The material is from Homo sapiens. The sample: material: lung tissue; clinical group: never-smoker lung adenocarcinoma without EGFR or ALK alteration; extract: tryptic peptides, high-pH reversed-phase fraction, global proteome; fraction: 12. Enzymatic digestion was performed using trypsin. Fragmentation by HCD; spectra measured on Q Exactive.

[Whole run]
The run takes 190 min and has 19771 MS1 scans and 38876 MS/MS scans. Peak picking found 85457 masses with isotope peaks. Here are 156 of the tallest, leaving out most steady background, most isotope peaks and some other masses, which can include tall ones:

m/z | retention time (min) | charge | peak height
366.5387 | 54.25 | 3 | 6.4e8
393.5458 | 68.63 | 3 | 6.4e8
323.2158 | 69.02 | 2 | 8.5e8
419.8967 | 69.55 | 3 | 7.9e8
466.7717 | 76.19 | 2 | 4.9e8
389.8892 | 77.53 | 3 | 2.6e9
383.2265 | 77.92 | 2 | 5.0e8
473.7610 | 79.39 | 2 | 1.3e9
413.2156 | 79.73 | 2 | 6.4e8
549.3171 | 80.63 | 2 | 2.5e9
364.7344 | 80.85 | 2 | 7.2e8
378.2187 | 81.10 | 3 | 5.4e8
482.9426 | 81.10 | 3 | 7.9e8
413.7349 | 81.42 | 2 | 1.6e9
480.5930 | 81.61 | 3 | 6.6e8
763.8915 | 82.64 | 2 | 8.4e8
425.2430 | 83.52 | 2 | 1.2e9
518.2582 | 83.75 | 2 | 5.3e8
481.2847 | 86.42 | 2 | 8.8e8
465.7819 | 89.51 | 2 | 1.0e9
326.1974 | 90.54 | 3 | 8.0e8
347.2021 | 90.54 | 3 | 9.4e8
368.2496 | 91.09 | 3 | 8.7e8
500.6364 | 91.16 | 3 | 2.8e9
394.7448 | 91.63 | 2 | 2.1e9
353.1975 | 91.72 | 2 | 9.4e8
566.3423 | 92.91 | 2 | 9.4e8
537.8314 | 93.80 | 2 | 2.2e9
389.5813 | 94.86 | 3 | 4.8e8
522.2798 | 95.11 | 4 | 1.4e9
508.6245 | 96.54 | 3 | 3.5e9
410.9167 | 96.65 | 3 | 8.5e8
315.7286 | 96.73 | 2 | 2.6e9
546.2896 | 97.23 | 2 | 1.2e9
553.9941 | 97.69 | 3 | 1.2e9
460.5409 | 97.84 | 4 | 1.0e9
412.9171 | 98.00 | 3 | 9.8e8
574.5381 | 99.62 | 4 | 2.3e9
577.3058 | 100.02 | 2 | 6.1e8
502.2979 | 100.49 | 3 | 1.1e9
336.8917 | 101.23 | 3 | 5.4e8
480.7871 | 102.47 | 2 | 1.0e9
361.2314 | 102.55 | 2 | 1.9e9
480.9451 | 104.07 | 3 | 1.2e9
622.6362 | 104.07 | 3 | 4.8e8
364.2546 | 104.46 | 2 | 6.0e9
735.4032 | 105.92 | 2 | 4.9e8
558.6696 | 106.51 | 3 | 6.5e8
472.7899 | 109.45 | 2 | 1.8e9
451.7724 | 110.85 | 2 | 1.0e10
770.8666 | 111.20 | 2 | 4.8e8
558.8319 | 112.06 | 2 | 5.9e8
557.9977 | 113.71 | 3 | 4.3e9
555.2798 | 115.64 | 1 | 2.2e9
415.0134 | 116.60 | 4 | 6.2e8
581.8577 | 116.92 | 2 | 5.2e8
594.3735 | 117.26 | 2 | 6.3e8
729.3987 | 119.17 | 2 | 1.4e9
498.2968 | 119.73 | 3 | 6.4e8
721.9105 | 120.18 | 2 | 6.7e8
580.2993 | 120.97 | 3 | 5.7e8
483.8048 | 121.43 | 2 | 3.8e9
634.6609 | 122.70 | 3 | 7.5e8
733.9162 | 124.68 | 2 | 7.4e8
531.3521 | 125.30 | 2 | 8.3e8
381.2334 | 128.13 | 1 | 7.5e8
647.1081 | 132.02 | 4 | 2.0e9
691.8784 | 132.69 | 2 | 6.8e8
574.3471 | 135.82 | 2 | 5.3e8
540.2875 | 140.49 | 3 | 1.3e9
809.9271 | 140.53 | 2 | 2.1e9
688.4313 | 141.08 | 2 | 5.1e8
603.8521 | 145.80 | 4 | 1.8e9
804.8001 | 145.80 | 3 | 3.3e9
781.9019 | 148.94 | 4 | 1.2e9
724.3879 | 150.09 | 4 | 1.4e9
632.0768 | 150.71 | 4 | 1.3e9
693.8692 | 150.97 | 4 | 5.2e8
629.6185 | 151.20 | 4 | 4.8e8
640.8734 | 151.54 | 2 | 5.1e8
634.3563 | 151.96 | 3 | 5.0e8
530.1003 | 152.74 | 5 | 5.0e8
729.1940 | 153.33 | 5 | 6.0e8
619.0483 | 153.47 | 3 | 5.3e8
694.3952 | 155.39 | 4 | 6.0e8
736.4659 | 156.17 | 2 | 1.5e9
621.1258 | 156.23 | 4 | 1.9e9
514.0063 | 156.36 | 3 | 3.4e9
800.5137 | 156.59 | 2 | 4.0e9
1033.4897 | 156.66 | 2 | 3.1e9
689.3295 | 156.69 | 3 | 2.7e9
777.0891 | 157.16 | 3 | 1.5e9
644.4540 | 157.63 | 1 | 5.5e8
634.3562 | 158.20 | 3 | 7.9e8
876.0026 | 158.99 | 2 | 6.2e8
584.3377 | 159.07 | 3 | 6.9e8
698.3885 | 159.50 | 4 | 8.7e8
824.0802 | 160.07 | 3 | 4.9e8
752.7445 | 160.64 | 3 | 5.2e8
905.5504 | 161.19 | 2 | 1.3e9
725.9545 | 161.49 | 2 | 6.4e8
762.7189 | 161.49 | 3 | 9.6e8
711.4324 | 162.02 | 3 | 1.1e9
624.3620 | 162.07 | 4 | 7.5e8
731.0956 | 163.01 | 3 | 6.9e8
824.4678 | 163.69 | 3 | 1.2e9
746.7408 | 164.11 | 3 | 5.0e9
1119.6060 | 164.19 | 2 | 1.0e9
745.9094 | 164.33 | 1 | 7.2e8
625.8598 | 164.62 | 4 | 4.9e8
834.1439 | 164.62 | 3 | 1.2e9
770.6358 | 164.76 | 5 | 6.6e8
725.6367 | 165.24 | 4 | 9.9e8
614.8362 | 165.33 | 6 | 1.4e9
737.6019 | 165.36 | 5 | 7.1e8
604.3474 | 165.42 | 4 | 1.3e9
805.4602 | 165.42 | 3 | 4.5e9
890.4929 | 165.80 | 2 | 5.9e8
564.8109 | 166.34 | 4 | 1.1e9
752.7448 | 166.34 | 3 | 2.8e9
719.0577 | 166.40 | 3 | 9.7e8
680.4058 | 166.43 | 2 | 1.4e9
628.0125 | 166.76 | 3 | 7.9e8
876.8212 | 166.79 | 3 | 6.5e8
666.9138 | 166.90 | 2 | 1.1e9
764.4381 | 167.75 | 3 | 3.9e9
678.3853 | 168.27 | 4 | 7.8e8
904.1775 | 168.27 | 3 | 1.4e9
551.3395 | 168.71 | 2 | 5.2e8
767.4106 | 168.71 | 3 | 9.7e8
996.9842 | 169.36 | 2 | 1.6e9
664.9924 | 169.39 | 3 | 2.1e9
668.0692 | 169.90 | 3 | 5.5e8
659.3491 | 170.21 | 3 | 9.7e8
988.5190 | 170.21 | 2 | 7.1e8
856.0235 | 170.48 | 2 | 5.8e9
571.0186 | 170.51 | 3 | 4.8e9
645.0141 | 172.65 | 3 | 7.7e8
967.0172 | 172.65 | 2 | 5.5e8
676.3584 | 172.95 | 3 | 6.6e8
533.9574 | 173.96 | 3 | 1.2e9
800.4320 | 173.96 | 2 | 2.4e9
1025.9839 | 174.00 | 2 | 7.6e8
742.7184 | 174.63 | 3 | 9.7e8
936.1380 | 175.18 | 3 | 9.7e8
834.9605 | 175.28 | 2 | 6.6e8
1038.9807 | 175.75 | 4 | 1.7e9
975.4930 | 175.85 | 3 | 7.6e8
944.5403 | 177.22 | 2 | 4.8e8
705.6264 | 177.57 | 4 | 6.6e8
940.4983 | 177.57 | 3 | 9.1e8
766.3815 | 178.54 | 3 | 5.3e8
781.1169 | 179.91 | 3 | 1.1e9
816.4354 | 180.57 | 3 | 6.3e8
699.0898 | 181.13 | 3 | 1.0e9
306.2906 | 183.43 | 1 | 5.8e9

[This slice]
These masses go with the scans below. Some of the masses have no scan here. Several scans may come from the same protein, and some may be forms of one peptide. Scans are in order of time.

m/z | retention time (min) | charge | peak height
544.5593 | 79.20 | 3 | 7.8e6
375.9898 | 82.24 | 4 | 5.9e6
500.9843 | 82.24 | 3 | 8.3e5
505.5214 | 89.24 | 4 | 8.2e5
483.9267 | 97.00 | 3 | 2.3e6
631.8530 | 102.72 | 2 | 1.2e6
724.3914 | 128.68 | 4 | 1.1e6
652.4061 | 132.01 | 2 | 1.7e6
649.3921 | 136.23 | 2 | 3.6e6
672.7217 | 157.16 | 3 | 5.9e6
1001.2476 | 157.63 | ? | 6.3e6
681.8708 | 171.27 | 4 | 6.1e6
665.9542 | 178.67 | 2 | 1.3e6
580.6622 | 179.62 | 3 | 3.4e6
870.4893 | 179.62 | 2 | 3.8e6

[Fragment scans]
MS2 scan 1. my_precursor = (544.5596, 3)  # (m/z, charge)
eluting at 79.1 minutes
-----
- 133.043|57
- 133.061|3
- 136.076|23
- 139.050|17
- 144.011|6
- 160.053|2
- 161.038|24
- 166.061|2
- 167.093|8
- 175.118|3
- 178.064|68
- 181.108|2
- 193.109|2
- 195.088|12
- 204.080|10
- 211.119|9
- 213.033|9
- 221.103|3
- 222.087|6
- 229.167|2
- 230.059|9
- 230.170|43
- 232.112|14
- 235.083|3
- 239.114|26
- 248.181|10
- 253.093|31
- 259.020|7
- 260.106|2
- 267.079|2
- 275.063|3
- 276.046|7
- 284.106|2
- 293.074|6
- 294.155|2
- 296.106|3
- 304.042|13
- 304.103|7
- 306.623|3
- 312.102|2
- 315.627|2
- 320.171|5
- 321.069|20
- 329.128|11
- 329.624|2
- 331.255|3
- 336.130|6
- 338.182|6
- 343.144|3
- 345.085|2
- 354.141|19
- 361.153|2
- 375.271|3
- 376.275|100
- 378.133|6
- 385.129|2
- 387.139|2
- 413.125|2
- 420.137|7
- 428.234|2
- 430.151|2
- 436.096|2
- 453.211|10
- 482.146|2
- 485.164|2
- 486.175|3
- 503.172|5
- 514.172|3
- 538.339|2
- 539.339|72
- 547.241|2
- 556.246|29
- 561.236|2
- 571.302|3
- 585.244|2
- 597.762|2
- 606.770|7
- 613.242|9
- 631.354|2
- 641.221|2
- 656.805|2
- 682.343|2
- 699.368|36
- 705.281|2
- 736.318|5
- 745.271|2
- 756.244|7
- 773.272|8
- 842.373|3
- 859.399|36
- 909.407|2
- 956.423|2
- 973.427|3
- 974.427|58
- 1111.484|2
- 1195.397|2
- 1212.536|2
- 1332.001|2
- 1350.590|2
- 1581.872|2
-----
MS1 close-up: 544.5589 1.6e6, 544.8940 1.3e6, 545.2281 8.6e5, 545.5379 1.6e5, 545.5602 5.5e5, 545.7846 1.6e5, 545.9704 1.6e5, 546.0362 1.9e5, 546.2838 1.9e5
Rank 1: C[+57.0215]C[+57.0215]VTHDC[+57.0215]C[+57.0215]YK[+229.1629] (99%)
Fragment assignments: 376.275 (y1); 539.339 (y2); 974.427 (y5); 133.043 (a1); 230.170 (whole tag); 699.368 (y3); 859.399 (y4); 253.093 (int. HD); 556.246 (y6^2); 239.114 (int. TH); 136.076 (imm. Y); 321.069 (b2); 354.141 (int. THD); 232.112 (int. C[+57.0215]V-CO); 453.211 (int. VTHD); 211.119 (int. TH-CO); 773.272 (b6); 420.137 (b3); 606.770 (y7^2); 293.074 (a2); 336.130 (int. THD-H2O); 378.133 (b6-H2O^2); 338.182 (int. VTH); 320.171 (int. VTH-H2O); 503.172 (b4-H2O); 736.318 (y9^2); 221.103 (int. TH-H2O); 514.172 (int. THDC[+57.0215]); 842.373 (y4-NH3); 343.144 (int. C[+57.0215]VT-H2O); 745.271 (a6); 547.241 (y6-H2O^2); 436.096 (int. DC[+57.0215]C[+57.0215]); 1212.536 (y7); 597.762 (y7-H2O^2); 260.106 (int. C[+57.0215]V); 361.153 (int. C[+57.0215]VT); 1111.484 (y6); 387.139 (b6^2); 329.624 (b5^2); 956.423 (y5-H2O); 413.125 (int. HDC[+57.0215]); 682.343 (y3-NH3)

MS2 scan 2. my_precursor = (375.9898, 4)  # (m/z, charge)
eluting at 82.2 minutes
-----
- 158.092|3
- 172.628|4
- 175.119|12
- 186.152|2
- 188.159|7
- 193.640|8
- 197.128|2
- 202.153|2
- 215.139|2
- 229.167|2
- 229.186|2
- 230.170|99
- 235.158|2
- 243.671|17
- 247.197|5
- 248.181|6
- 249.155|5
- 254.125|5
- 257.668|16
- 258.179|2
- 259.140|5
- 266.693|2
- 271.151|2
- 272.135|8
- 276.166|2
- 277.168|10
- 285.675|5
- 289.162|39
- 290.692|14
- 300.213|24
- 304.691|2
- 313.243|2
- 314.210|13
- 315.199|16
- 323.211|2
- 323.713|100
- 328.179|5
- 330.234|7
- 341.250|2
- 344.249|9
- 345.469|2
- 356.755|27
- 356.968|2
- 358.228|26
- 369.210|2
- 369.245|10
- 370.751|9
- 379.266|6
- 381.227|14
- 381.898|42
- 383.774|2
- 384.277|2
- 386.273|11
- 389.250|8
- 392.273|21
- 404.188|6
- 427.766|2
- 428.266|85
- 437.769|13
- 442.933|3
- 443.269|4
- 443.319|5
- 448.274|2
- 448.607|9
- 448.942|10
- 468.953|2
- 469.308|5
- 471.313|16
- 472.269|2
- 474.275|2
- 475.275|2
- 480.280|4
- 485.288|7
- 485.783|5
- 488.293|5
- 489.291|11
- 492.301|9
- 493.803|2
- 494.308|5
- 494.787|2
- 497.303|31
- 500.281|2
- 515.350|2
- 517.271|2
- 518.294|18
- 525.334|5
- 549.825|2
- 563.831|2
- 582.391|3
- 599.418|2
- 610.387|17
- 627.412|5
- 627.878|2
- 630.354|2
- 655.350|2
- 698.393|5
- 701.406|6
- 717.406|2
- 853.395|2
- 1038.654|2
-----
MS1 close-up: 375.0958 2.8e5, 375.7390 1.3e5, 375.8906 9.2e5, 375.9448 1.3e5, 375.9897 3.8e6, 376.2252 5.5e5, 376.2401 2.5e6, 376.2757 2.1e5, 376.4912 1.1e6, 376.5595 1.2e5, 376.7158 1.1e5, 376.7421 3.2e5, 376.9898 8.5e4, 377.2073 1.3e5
Rank 1: [+229.1629]-RQLIDNRK[+229.1629] (99%)
Fragment assignments: 323.713 (y3^2); 230.170 (whole tag); 428.266 (b5^2); 497.303 (b2-NH3); 610.387 (b3-NH3); 315.199 (y3-NH3^2); 257.668 (b2^2); 381.227 (y4^2); 437.769 (y5^2); 314.210 (b3^2); 386.273 (b1); 370.751 (b4^2); 193.640 (b1^2); 485.288 (b6^2); 494.308 (y6^2); 627.412 (b3); 249.155 (b2-NH3^2); 258.179 (y2-NH3^2); 549.825 (y7-NH3^2); 599.418 (a3); 266.693 (y2^2); 515.350 (y2-NH3)

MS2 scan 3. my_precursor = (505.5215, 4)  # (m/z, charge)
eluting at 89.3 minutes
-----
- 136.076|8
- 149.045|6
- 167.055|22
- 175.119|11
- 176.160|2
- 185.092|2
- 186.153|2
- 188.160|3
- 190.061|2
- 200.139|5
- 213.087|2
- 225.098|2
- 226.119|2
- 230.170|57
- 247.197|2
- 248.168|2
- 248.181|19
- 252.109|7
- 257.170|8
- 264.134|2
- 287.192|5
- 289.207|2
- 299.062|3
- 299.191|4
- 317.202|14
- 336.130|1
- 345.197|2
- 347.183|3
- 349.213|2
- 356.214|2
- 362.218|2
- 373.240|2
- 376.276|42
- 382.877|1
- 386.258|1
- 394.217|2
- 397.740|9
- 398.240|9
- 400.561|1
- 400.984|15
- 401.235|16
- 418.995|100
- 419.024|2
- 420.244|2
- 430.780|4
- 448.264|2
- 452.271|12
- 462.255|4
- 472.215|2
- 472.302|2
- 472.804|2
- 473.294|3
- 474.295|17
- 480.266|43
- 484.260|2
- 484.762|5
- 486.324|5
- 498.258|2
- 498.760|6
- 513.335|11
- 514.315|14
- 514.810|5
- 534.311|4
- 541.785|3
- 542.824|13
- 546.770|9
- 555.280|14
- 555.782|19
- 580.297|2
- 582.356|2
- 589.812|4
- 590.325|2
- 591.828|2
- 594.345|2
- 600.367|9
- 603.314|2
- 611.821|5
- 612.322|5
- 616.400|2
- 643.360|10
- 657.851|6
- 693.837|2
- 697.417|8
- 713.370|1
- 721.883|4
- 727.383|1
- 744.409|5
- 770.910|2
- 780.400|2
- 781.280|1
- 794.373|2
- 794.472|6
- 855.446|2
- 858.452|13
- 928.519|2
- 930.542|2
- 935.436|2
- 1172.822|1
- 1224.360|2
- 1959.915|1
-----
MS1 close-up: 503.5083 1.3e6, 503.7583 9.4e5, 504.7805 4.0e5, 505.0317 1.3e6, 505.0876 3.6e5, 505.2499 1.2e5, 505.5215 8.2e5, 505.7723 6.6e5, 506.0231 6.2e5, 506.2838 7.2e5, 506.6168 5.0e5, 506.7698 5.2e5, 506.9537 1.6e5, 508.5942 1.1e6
Rank 1: [+229.1629]-SYPQDDHSNLTRK[+229.1629] (99%)
Fragment assignments: 230.170 (whole tag); 480.266 (b2); 376.276 (y1); 474.295 (y6^2); 317.202 (b1); 542.824 (y7^2); 452.271 (a2); 136.076 (imm. Y); 657.851 (y9^2); 721.883 (y10^2); 430.780 (y5^2); 462.255 (b2-H2O); 534.311 (y7-NH3^2); 362.218 (y7^3); 616.400 (y3-NH3); 935.436 (b6); 591.828 (y8-NH3^2); 289.207 (a1); 713.370 (y10-NH3^2); 400.561 (y8^3)

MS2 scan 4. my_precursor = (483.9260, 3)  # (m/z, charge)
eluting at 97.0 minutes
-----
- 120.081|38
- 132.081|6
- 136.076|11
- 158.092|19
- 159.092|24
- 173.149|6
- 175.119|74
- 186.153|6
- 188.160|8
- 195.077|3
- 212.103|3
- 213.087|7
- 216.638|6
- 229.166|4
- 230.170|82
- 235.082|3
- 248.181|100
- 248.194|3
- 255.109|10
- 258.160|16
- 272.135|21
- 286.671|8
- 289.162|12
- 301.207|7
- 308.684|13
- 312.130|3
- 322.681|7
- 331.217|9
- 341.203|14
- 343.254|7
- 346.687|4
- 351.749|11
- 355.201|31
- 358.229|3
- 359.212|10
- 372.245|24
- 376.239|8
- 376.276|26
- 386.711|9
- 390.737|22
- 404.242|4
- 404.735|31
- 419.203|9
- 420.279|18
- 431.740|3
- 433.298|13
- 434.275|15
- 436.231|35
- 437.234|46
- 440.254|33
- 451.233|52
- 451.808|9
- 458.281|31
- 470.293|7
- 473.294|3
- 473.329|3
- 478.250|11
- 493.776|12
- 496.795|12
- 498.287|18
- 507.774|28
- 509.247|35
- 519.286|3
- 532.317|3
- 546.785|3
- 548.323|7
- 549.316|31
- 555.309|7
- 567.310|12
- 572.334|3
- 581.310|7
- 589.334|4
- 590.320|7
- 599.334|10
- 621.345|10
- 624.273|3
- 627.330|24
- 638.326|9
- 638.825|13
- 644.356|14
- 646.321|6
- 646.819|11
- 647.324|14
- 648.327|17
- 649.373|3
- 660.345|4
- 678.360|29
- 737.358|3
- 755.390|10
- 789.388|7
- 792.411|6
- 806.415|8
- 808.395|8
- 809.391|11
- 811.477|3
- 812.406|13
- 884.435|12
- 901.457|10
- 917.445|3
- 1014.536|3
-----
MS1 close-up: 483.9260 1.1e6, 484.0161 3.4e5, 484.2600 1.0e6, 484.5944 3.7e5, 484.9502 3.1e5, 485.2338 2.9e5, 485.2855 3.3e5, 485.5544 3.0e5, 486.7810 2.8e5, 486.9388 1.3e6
Rank 1: [+229.1629]-EREQELFNR (99%)
Fragment assignments: 230.170 (whole tag); 175.119 (y1); 451.233 (b5^2); 120.081 (imm. F); 436.231 (y3); 549.316 (y4); 678.360 (y5); 507.774 (b6^2); 627.330 (b3-NH3); 272.135 (y2-NH3); 158.092 (y1-NH3); 498.287 (b2-NH3); 258.160 (b2^2); 644.356 (b3); 638.825 (b8^2+i); 289.162 (y2); 884.435 (b5-NH3); 478.250 (prec-NH3^3); 359.212 (b1); 755.390 (b4-NH3); 901.457 (b5); 638.326 (b8^2); 419.203 (y3-NH3); 331.217 (a1); 386.711 (b4^2); 806.415 (y6); 322.681 (b3^2); 789.388 (y6-NH3); 581.310 (b7^2); 660.345 (y5-H2O); 917.445 (y7-H2O); 1014.536 (b6)

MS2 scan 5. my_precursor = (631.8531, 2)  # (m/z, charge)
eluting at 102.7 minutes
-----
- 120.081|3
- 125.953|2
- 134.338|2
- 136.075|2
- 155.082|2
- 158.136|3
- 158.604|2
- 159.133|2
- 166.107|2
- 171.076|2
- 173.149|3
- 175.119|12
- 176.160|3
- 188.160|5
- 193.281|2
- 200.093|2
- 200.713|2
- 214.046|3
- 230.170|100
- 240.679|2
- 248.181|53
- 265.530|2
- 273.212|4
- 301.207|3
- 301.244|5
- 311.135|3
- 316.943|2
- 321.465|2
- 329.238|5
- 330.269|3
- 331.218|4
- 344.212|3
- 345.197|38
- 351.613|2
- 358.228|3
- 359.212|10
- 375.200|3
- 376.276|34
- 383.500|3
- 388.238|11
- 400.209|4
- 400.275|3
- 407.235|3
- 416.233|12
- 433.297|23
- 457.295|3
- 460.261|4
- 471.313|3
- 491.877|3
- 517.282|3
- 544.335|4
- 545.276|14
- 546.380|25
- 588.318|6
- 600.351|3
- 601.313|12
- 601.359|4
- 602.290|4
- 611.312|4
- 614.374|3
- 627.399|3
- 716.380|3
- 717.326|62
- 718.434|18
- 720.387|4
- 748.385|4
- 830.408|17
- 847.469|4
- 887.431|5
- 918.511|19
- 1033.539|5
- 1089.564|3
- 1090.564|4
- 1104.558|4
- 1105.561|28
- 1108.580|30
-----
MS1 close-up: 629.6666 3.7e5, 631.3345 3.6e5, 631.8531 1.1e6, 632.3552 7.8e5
Rank 1: [+229.1629]-DAEGDIGK[+229.1629] (99%)
Fragment assignments: 230.170 (whole tag); 717.326 (b5); 345.197 (b1); 376.276 (y1); 546.380 (y3); 433.297 (y2); 918.511 (y7); 718.434 (y5); 830.408 (b6); 545.276 (b3); 416.233 (b2); 388.238 (a2); 887.431 (b7); 847.469 (y6); 517.282 (a3)

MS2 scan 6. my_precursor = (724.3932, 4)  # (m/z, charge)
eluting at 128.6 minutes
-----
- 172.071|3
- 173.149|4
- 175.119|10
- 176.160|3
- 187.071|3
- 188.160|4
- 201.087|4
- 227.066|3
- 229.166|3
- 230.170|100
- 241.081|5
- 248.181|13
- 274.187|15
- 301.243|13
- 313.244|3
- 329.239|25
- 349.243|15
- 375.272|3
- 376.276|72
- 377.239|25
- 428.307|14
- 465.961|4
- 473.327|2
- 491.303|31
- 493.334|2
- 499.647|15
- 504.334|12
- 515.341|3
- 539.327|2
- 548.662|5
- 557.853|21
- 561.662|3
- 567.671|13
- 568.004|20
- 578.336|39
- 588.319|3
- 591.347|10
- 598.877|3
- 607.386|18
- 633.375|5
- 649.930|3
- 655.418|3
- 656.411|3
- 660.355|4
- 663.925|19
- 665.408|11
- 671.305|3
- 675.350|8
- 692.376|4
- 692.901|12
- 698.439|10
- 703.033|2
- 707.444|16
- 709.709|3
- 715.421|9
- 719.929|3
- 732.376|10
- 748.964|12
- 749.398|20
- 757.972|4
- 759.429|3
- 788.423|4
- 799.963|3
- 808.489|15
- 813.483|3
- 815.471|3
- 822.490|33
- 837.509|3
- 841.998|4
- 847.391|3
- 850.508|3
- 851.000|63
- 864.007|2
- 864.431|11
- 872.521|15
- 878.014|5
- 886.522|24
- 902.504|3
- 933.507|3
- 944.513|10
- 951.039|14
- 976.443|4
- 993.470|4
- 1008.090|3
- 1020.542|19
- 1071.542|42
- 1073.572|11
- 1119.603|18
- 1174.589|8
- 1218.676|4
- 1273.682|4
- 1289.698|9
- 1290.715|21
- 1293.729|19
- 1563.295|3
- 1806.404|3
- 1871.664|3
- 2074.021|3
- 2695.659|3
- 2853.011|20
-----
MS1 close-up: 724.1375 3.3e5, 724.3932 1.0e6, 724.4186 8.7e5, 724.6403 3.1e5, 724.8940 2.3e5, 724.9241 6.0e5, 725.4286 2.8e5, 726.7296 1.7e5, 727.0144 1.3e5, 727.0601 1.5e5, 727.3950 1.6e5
Rank 1: [+229.1629]-RK[+229.1629]LEEVLSTEGAEEN[+0.9840]GNSDK[+229.1629] as its M+1 isotope (90%)
Fragment assignments: 230.170 (whole tag); 376.276 (y1); 851.000 (b11^2); 578.336 (y3); 822.490 (b10^2); 491.303 (y2); 886.522 (b12^2); 557.853 (b5^2); 568.004 (b11^3+i); 749.398 (y5); 663.925 (b7^2); 607.386 (b6^2); 707.444 (b8^2); 951.039 (b13^2); 567.671 (b11^3); 748.964 (b9-H2O^2); 864.431 (y6); 732.376 (y5-NH3); 698.439 (b8-H2O^2); 591.347 (b12^3); 675.350 (y4-NH3); 878.014 (b12-NH3^2); 548.662 (b10^3); 993.470 (y7); 692.376 (y4); 757.972 (b9^2); 201.087 (int. AE); 841.998 (b11-H2O^2); 976.443 (y7-NH3); 655.418 (b7-NH3^2); 598.877 (b6-NH3^2); 847.391 (y6-NH3); 813.483 (b10-H2O^2); 172.071 (int. GN); 187.071 (int. EG); 493.334 (b4^2)

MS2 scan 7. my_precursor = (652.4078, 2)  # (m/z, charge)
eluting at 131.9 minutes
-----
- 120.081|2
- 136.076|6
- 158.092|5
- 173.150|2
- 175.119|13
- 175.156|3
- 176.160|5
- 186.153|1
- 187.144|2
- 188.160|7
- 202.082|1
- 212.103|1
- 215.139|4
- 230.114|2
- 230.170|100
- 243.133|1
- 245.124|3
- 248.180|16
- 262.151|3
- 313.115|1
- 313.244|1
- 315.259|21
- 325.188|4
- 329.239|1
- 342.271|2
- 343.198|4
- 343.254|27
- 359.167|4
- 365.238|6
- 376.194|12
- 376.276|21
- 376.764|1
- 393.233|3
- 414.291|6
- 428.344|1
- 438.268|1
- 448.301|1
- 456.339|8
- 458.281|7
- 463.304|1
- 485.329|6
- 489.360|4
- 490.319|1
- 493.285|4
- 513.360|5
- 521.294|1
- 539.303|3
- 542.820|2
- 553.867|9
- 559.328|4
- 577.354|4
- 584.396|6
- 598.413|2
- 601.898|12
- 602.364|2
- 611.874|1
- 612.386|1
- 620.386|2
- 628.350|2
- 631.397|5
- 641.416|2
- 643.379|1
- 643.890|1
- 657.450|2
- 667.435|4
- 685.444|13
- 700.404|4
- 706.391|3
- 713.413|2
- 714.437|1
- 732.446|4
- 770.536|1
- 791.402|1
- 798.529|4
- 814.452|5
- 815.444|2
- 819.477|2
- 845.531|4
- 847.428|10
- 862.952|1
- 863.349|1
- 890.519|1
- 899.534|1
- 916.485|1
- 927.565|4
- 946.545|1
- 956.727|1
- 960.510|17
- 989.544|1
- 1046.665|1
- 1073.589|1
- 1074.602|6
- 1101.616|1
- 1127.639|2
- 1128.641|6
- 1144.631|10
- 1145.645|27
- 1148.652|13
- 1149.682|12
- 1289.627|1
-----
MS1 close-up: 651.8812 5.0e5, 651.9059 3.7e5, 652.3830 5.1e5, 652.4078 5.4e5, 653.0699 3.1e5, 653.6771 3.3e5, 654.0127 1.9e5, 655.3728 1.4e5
Rank 1: [+229.1629]-LAALESNK[+229.1629] (90%)
Fragment assignments: 230.170 (whole tag); 343.254 (b1); 315.259 (a1); 376.276 (y1); 414.291 (b2); 485.329 (b3); 577.354 (y3); 706.391 (y4); 598.413 (b4); 819.477 (y5); 643.890 (prec-NH3^2); 490.319 (y2); 890.519 (y6)
Further peaks fit a co-eluting peptide: [+229.1629]-ILGATIENSR/2 at m/z 651.88, with 175.119 (y1); 262.151 (y2); 376.194 (y3); 456.339 (b2); 513.360 (b3); 584.396 (b4); 685.444 (b5); 798.529 (b6); 847.428 (y8); 960.510 (y9); 1128.641 (b9)

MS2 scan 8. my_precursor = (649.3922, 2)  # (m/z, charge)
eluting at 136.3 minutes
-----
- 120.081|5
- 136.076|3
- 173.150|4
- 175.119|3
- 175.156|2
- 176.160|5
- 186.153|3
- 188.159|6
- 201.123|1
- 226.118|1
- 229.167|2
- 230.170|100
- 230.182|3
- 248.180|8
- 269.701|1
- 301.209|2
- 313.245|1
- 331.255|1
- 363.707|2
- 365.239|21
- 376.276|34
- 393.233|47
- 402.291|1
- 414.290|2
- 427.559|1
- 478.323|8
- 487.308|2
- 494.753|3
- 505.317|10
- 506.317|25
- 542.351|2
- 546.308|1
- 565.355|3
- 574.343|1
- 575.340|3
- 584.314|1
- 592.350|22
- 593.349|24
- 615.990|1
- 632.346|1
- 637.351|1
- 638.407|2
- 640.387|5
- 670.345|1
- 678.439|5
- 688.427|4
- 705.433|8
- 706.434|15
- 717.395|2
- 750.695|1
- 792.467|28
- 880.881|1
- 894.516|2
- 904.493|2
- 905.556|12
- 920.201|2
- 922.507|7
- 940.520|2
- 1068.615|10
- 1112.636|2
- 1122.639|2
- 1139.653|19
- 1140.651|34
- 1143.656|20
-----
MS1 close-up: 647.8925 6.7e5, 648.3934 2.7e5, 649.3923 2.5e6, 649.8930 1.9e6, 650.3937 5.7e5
Rank 1: [+229.1629]-YISLSEK[+229.1629] (90%) / [+229.1629]-YLSLSEK[+229.1629] (5%)
Fragment assignments for the first candidate: 230.170 (whole tag); 393.233 (b1); 376.276 (y1); 792.467 (y5); 506.317 (b2); 593.349 (b3); 592.350 (y3); 365.239 (a1); 706.434 (b4); 905.556 (y6); 505.317 (y2); 478.323 (a2); 705.433 (y4); 922.507 (b6); 678.439 (a4); 640.387 (prec-H2O^2); 688.427 (b4-H2O); 575.340 (b3-H2O); 136.076 (imm. Y); 565.355 (a3); 904.493 (b6-H2O); 894.516 (a6); 487.308 (y2-H2O); 574.343 (y3-H2O); 201.123 (int. IS)

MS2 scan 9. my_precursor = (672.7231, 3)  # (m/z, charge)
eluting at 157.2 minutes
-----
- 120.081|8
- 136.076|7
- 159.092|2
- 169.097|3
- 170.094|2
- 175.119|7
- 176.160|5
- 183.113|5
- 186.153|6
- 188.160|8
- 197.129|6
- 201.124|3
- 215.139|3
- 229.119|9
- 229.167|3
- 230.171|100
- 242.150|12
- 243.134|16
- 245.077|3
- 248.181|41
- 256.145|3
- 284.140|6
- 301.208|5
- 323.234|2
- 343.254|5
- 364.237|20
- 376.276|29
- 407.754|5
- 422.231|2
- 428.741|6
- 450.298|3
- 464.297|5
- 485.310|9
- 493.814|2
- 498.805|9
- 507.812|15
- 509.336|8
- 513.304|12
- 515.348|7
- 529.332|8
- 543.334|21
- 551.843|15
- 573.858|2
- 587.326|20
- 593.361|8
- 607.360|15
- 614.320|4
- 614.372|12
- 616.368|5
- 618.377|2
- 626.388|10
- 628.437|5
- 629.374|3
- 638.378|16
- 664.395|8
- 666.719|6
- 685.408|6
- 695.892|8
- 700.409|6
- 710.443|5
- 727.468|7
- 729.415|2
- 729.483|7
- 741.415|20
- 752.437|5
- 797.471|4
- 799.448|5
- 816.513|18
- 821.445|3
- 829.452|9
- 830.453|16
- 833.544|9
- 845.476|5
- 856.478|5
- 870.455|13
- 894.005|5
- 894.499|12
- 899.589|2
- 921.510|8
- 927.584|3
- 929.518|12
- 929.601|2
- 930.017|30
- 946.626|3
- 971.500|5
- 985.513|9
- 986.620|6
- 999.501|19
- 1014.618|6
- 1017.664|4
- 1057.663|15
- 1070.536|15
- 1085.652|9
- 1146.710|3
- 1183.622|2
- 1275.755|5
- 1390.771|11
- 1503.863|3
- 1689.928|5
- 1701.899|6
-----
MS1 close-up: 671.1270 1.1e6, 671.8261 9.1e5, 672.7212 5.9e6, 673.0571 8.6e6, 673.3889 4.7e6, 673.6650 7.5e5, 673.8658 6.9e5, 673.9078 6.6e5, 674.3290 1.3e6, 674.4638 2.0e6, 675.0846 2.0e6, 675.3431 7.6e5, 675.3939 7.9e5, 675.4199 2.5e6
Rank 1: [+229.1629]-PWLDEEAISTLRK[+229.1629] (99%)
Fragment assignments: 230.171 (whole tag); 376.276 (y1); 741.415 (b4); 999.501 (b6); 816.513 (y5-NH3); 638.378 (y9^2); 1070.536 (b7); 870.455 (b5); 513.304 (b2); 1390.771 (y10); 626.388 (b3); 833.544 (y5); 485.310 (a2); 509.336 (y7^2); 695.892 (y10^2); 515.348 (y2-NH3); 729.483 (y4-NH3); 666.719 (prec-H2O^3); 628.437 (y3-NH3); 1689.928 (y12); 845.476 (y12^2); 752.437 (y11^2); 971.500 (a6); 1275.755 (y9); 1017.664 (y7); 629.374 (y9-H2O^2); 1503.863 (y11); 1146.710 (y8); 946.626 (y6); 573.858 (y8^2); 1183.622 (b8); 929.601 (y6-NH3); 159.092 (imm. W); 323.234 (y3^2)

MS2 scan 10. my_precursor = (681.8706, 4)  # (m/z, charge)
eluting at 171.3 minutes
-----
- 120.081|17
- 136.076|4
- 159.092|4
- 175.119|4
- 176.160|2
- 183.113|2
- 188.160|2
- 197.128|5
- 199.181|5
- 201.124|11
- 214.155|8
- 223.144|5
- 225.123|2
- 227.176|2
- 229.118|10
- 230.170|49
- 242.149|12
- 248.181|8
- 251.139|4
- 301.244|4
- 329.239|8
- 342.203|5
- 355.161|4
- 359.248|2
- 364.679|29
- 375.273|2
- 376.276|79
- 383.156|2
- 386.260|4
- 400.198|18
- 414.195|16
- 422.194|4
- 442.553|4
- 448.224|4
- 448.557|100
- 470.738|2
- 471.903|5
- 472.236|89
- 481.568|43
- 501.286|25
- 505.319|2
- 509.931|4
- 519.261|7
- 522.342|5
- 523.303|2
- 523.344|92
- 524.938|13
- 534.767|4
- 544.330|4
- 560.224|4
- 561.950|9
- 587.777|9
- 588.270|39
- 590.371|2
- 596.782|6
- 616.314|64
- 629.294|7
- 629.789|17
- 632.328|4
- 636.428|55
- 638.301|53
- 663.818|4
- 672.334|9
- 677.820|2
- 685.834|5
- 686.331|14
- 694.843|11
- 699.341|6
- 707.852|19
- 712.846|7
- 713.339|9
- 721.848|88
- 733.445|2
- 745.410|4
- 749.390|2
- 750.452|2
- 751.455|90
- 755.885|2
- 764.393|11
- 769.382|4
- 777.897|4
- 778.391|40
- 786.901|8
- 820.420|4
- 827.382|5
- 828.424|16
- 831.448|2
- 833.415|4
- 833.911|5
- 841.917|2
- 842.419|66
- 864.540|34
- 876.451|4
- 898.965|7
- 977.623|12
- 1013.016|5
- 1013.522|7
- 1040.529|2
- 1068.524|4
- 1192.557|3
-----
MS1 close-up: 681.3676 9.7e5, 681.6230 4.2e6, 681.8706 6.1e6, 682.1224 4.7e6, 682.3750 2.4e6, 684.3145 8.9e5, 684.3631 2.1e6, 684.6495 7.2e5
Rank 1: [+229.1629]-VGDDC[+57.0215]RQDM[+15.9949]LALQIIDLFK[+229.1629] (90%)
Fragment assignments: 523.344 (y2); 751.455 (y4); 376.276 (y1); 616.314 (b4); 636.428 (y3); 230.170 (whole tag); 588.270 (b8^2); 864.540 (y5); 501.286 (b3); 120.081 (imm. F); 977.623 (y6); 329.239 (b1); 342.203 (int. IID); 560.224 (int. DC[+57.0215]RQ); 301.244 (a1); 386.260 (b2); 359.248 (y1-NH3); 733.445 (y4-H2O)

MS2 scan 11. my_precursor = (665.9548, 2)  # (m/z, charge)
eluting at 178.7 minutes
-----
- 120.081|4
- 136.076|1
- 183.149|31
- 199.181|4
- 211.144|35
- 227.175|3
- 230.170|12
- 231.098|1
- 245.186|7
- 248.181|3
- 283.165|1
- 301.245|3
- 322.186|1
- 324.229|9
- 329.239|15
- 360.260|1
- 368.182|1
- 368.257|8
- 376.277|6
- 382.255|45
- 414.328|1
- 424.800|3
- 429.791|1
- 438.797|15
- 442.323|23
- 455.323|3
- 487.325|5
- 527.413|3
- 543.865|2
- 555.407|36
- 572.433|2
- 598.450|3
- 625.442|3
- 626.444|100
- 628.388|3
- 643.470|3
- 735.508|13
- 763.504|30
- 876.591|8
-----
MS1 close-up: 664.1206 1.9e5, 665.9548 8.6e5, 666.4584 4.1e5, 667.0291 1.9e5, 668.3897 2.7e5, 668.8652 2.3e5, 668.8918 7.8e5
Rank 1: [+229.1629]-VIIAHLPLLI (99%)
Fragment assignments: 626.444 (b4); 382.255 (b5^2); 555.407 (b3); 211.144 (int. LP); 183.149 (int. LP-CO); 763.504 (b5); 442.323 (b2); 329.239 (b1); 438.797 (b6^2); 735.508 (a5); 230.170 (whole tag); 324.229 (int. LPL); 876.591 (b6); 245.186 (y2); 487.325 (b7^2); 227.175 (y2-H2O); 301.245 (a1); 455.323 (y4); 527.413 (a3); 598.450 (a4); 543.865 (b8^2); 322.186 (int. IAH); 414.328 (a2); 429.791 (b6-H2O^2)

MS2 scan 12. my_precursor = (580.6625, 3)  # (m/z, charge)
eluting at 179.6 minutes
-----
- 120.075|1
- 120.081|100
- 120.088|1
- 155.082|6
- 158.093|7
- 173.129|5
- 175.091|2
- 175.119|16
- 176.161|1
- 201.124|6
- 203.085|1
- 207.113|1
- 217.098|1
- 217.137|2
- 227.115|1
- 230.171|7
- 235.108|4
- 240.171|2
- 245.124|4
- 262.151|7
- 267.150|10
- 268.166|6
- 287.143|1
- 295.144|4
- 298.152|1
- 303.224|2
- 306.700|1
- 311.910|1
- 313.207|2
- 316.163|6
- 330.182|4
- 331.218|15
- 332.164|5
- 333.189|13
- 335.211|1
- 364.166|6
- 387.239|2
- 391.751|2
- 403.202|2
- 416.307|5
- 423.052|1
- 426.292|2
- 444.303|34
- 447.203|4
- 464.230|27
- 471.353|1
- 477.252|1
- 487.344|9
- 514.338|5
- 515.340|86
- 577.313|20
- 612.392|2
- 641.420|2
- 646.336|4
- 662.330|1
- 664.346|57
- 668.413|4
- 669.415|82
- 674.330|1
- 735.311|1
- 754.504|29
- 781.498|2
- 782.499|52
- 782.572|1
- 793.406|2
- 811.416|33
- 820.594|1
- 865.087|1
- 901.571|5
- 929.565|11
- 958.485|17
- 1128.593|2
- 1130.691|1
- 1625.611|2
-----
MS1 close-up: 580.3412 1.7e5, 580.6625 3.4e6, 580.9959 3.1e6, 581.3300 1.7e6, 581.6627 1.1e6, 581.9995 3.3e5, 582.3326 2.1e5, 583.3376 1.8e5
Rank 1: [+229.1629]-TLAPGLFFSLMASR (99%)
Fragment assignments: 120.081 (imm. F); 515.340 (b3); 669.415 (b5); 664.346 (y6); 782.499 (b6); 444.303 (b2); 811.416 (y7); 754.504 (a6); 464.230 (y4); 577.313 (y5); 958.485 (y8); 175.119 (y1); 331.218 (b1); 333.189 (y3); 929.565 (b7); 267.150 (int. FF-CO); 487.344 (a3); 230.171 (whole tag); 158.093 (y1-NH3); 262.151 (y2); 316.163 (y3-NH3); 201.124 (int. SL); 155.082 (int. PG); 268.166 (int. PGL); 416.307 (a2); 332.164 (int. SLM); 173.129 (int. SL-CO); 901.571 (a7); 646.336 (y6-H2O); 447.203 (y4-NH3); 235.108 (int. FS); 245.124 (y2-NH3); 295.144 (int. FF); 426.292 (b2-H2O); 303.224 (a1); 612.392 (b4); 793.406 (y7-H2O); 641.420 (a5); 175.091 (int. MA-CO); 403.202 (int. SLMA); 1128.593 (y10); 217.098 (int. FS-H2O); 203.085 (int. MA); 207.113 (int. FS-CO)

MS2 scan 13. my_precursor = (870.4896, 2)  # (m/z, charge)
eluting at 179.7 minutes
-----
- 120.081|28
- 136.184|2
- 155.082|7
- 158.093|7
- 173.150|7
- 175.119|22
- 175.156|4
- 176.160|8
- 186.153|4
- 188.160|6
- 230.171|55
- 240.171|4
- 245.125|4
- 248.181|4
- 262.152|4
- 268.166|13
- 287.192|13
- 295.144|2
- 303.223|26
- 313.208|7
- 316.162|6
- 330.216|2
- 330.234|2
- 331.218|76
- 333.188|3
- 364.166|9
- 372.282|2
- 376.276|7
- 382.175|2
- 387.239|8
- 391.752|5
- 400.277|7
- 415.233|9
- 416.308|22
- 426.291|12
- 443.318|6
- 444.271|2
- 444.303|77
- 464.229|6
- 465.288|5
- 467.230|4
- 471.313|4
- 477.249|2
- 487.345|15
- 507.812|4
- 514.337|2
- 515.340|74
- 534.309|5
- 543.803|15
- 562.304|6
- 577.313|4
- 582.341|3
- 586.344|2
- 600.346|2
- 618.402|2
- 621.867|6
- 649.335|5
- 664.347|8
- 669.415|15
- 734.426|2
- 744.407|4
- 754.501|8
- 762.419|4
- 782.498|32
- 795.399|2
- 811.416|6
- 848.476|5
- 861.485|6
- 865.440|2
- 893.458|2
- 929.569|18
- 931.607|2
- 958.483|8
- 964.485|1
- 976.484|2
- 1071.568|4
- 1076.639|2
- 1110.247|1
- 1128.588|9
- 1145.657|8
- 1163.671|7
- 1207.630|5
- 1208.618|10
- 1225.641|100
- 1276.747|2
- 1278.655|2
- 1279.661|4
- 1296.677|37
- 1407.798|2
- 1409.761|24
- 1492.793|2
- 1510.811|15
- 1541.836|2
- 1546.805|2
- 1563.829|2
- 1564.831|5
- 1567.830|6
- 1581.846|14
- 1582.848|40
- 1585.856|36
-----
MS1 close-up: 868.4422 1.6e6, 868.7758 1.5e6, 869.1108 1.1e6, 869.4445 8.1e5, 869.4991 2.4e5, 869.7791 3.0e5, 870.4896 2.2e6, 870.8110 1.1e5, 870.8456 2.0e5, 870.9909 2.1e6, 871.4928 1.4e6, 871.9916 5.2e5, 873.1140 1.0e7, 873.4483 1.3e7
Same neutral mass as scan 12, in a different charge state and at about the same time. The peaks in common include scan 12's y2, y3, y4, y5, y6, y7, y8 and y10.
Rank 1: [+229.1629]-TLAPGLFFSLMASR (99%)
Fragment assignments: 1225.641 (y11); 444.303 (b2); 331.218 (b1); 515.340 (b3); 230.171 (whole tag); 1296.677 (y12); 782.498 (b6); 120.081 (imm. F); 303.223 (a1); 1409.761 (y13); 416.308 (a2); 175.119 (y1); 929.569 (b7); 487.345 (a3); 669.415 (b5); 268.166 (int. PGL); 426.291 (b2-H2O); 1208.618 (y11-NH3); 1128.588 (y10); 364.166 (int. FFS-H2O); 415.233 (int. PGLF); 664.347 (y6); 958.483 (y8); 754.501 (a6); 1145.657 (b9-H2O); 158.093 (y1-NH3); 155.082 (int. PG); 1163.671 (b9); 562.304 (int. PGLFF); 811.416 (y7); 861.485 (prec-H2O^2); 316.162 (y3-NH3); 464.229 (y4); 1207.630 (y11-H2O); 649.335 (int. PGLFFS); 245.125 (y2-NH3); 577.313 (y5); 1071.568 (y9); 1279.661 (y12-NH3); 262.152 (y2); 333.188 (y3); 382.175 (int. FFS); 1076.639 (b8); 1407.798 (b11); 295.144 (int. FF); 1276.747 (b10)

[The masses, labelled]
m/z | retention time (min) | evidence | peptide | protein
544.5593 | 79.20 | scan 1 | C[+57.0215]C[+57.0215]VTHDC[+57.0215]C[+57.0215]YK[+229.1629] | PLA2G2A
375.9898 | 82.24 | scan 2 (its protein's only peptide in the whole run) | [+229.1629]-RQLIDNRK[+229.1629] | CNOT3 (rests on one peptide)
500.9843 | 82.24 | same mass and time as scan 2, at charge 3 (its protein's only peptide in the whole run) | [+229.1629]-RQLIDNRK[+229.1629] | CNOT3 (rests on one peptide)
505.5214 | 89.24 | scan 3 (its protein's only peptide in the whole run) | [+229.1629]-SYPQDDHSNLTRK[+229.1629] | FARS2 (rests on one peptide)
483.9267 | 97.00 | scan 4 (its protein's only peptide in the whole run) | [+229.1629]-EREQELFNR | RTF1 (rests on one peptide)
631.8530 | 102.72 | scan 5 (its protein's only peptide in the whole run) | [+229.1629]-DAEGDIGK[+229.1629] | CRYBG3 (rests on one peptide)
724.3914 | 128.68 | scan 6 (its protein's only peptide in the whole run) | [+229.1629]-RK[+229.1629]LEEVLSTEGAEEN[+0.9840]GNSDK[+229.1629] as its M+1 isotope | PPM1G (rests on one peptide)
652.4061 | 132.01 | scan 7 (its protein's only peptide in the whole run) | [+229.1629]-LAALESNK[+229.1629] | TLK1 (rests on one peptide)
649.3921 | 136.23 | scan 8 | [+229.1629]-YISLSEK[+229.1629] | PI4KA (or a close relative)
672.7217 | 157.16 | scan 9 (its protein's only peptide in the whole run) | [+229.1629]-PWLDEEAISTLRK[+229.1629] | SMPDL3A (rests on one peptide)
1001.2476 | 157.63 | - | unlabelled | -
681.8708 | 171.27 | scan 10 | [+229.1629]-VGDDC[+57.0215]RQDM[+15.9949]LALQIIDLFK[+229.1629] | PI4KA
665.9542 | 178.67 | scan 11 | [+229.1629]-VIIAHLPLLI | PI4KA
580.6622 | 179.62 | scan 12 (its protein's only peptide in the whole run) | [+229.1629]-TLAPGLFFSLMASR | DHRS7B (rests on one peptide)
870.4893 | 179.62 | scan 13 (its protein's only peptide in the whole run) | [+229.1629]-TLAPGLFFSLMASR | DHRS7B (rests on one peptide)

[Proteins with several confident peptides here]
- Scans 8, 10 and 11: 3 peptides of Phosphatidylinositol 4-kinase alpha (PI4KA, P42356). These scans cover residues 474-483, 1532-1538 and 1851-1869 of its 2102 residues. 1 of the peptides could also come from a close relative.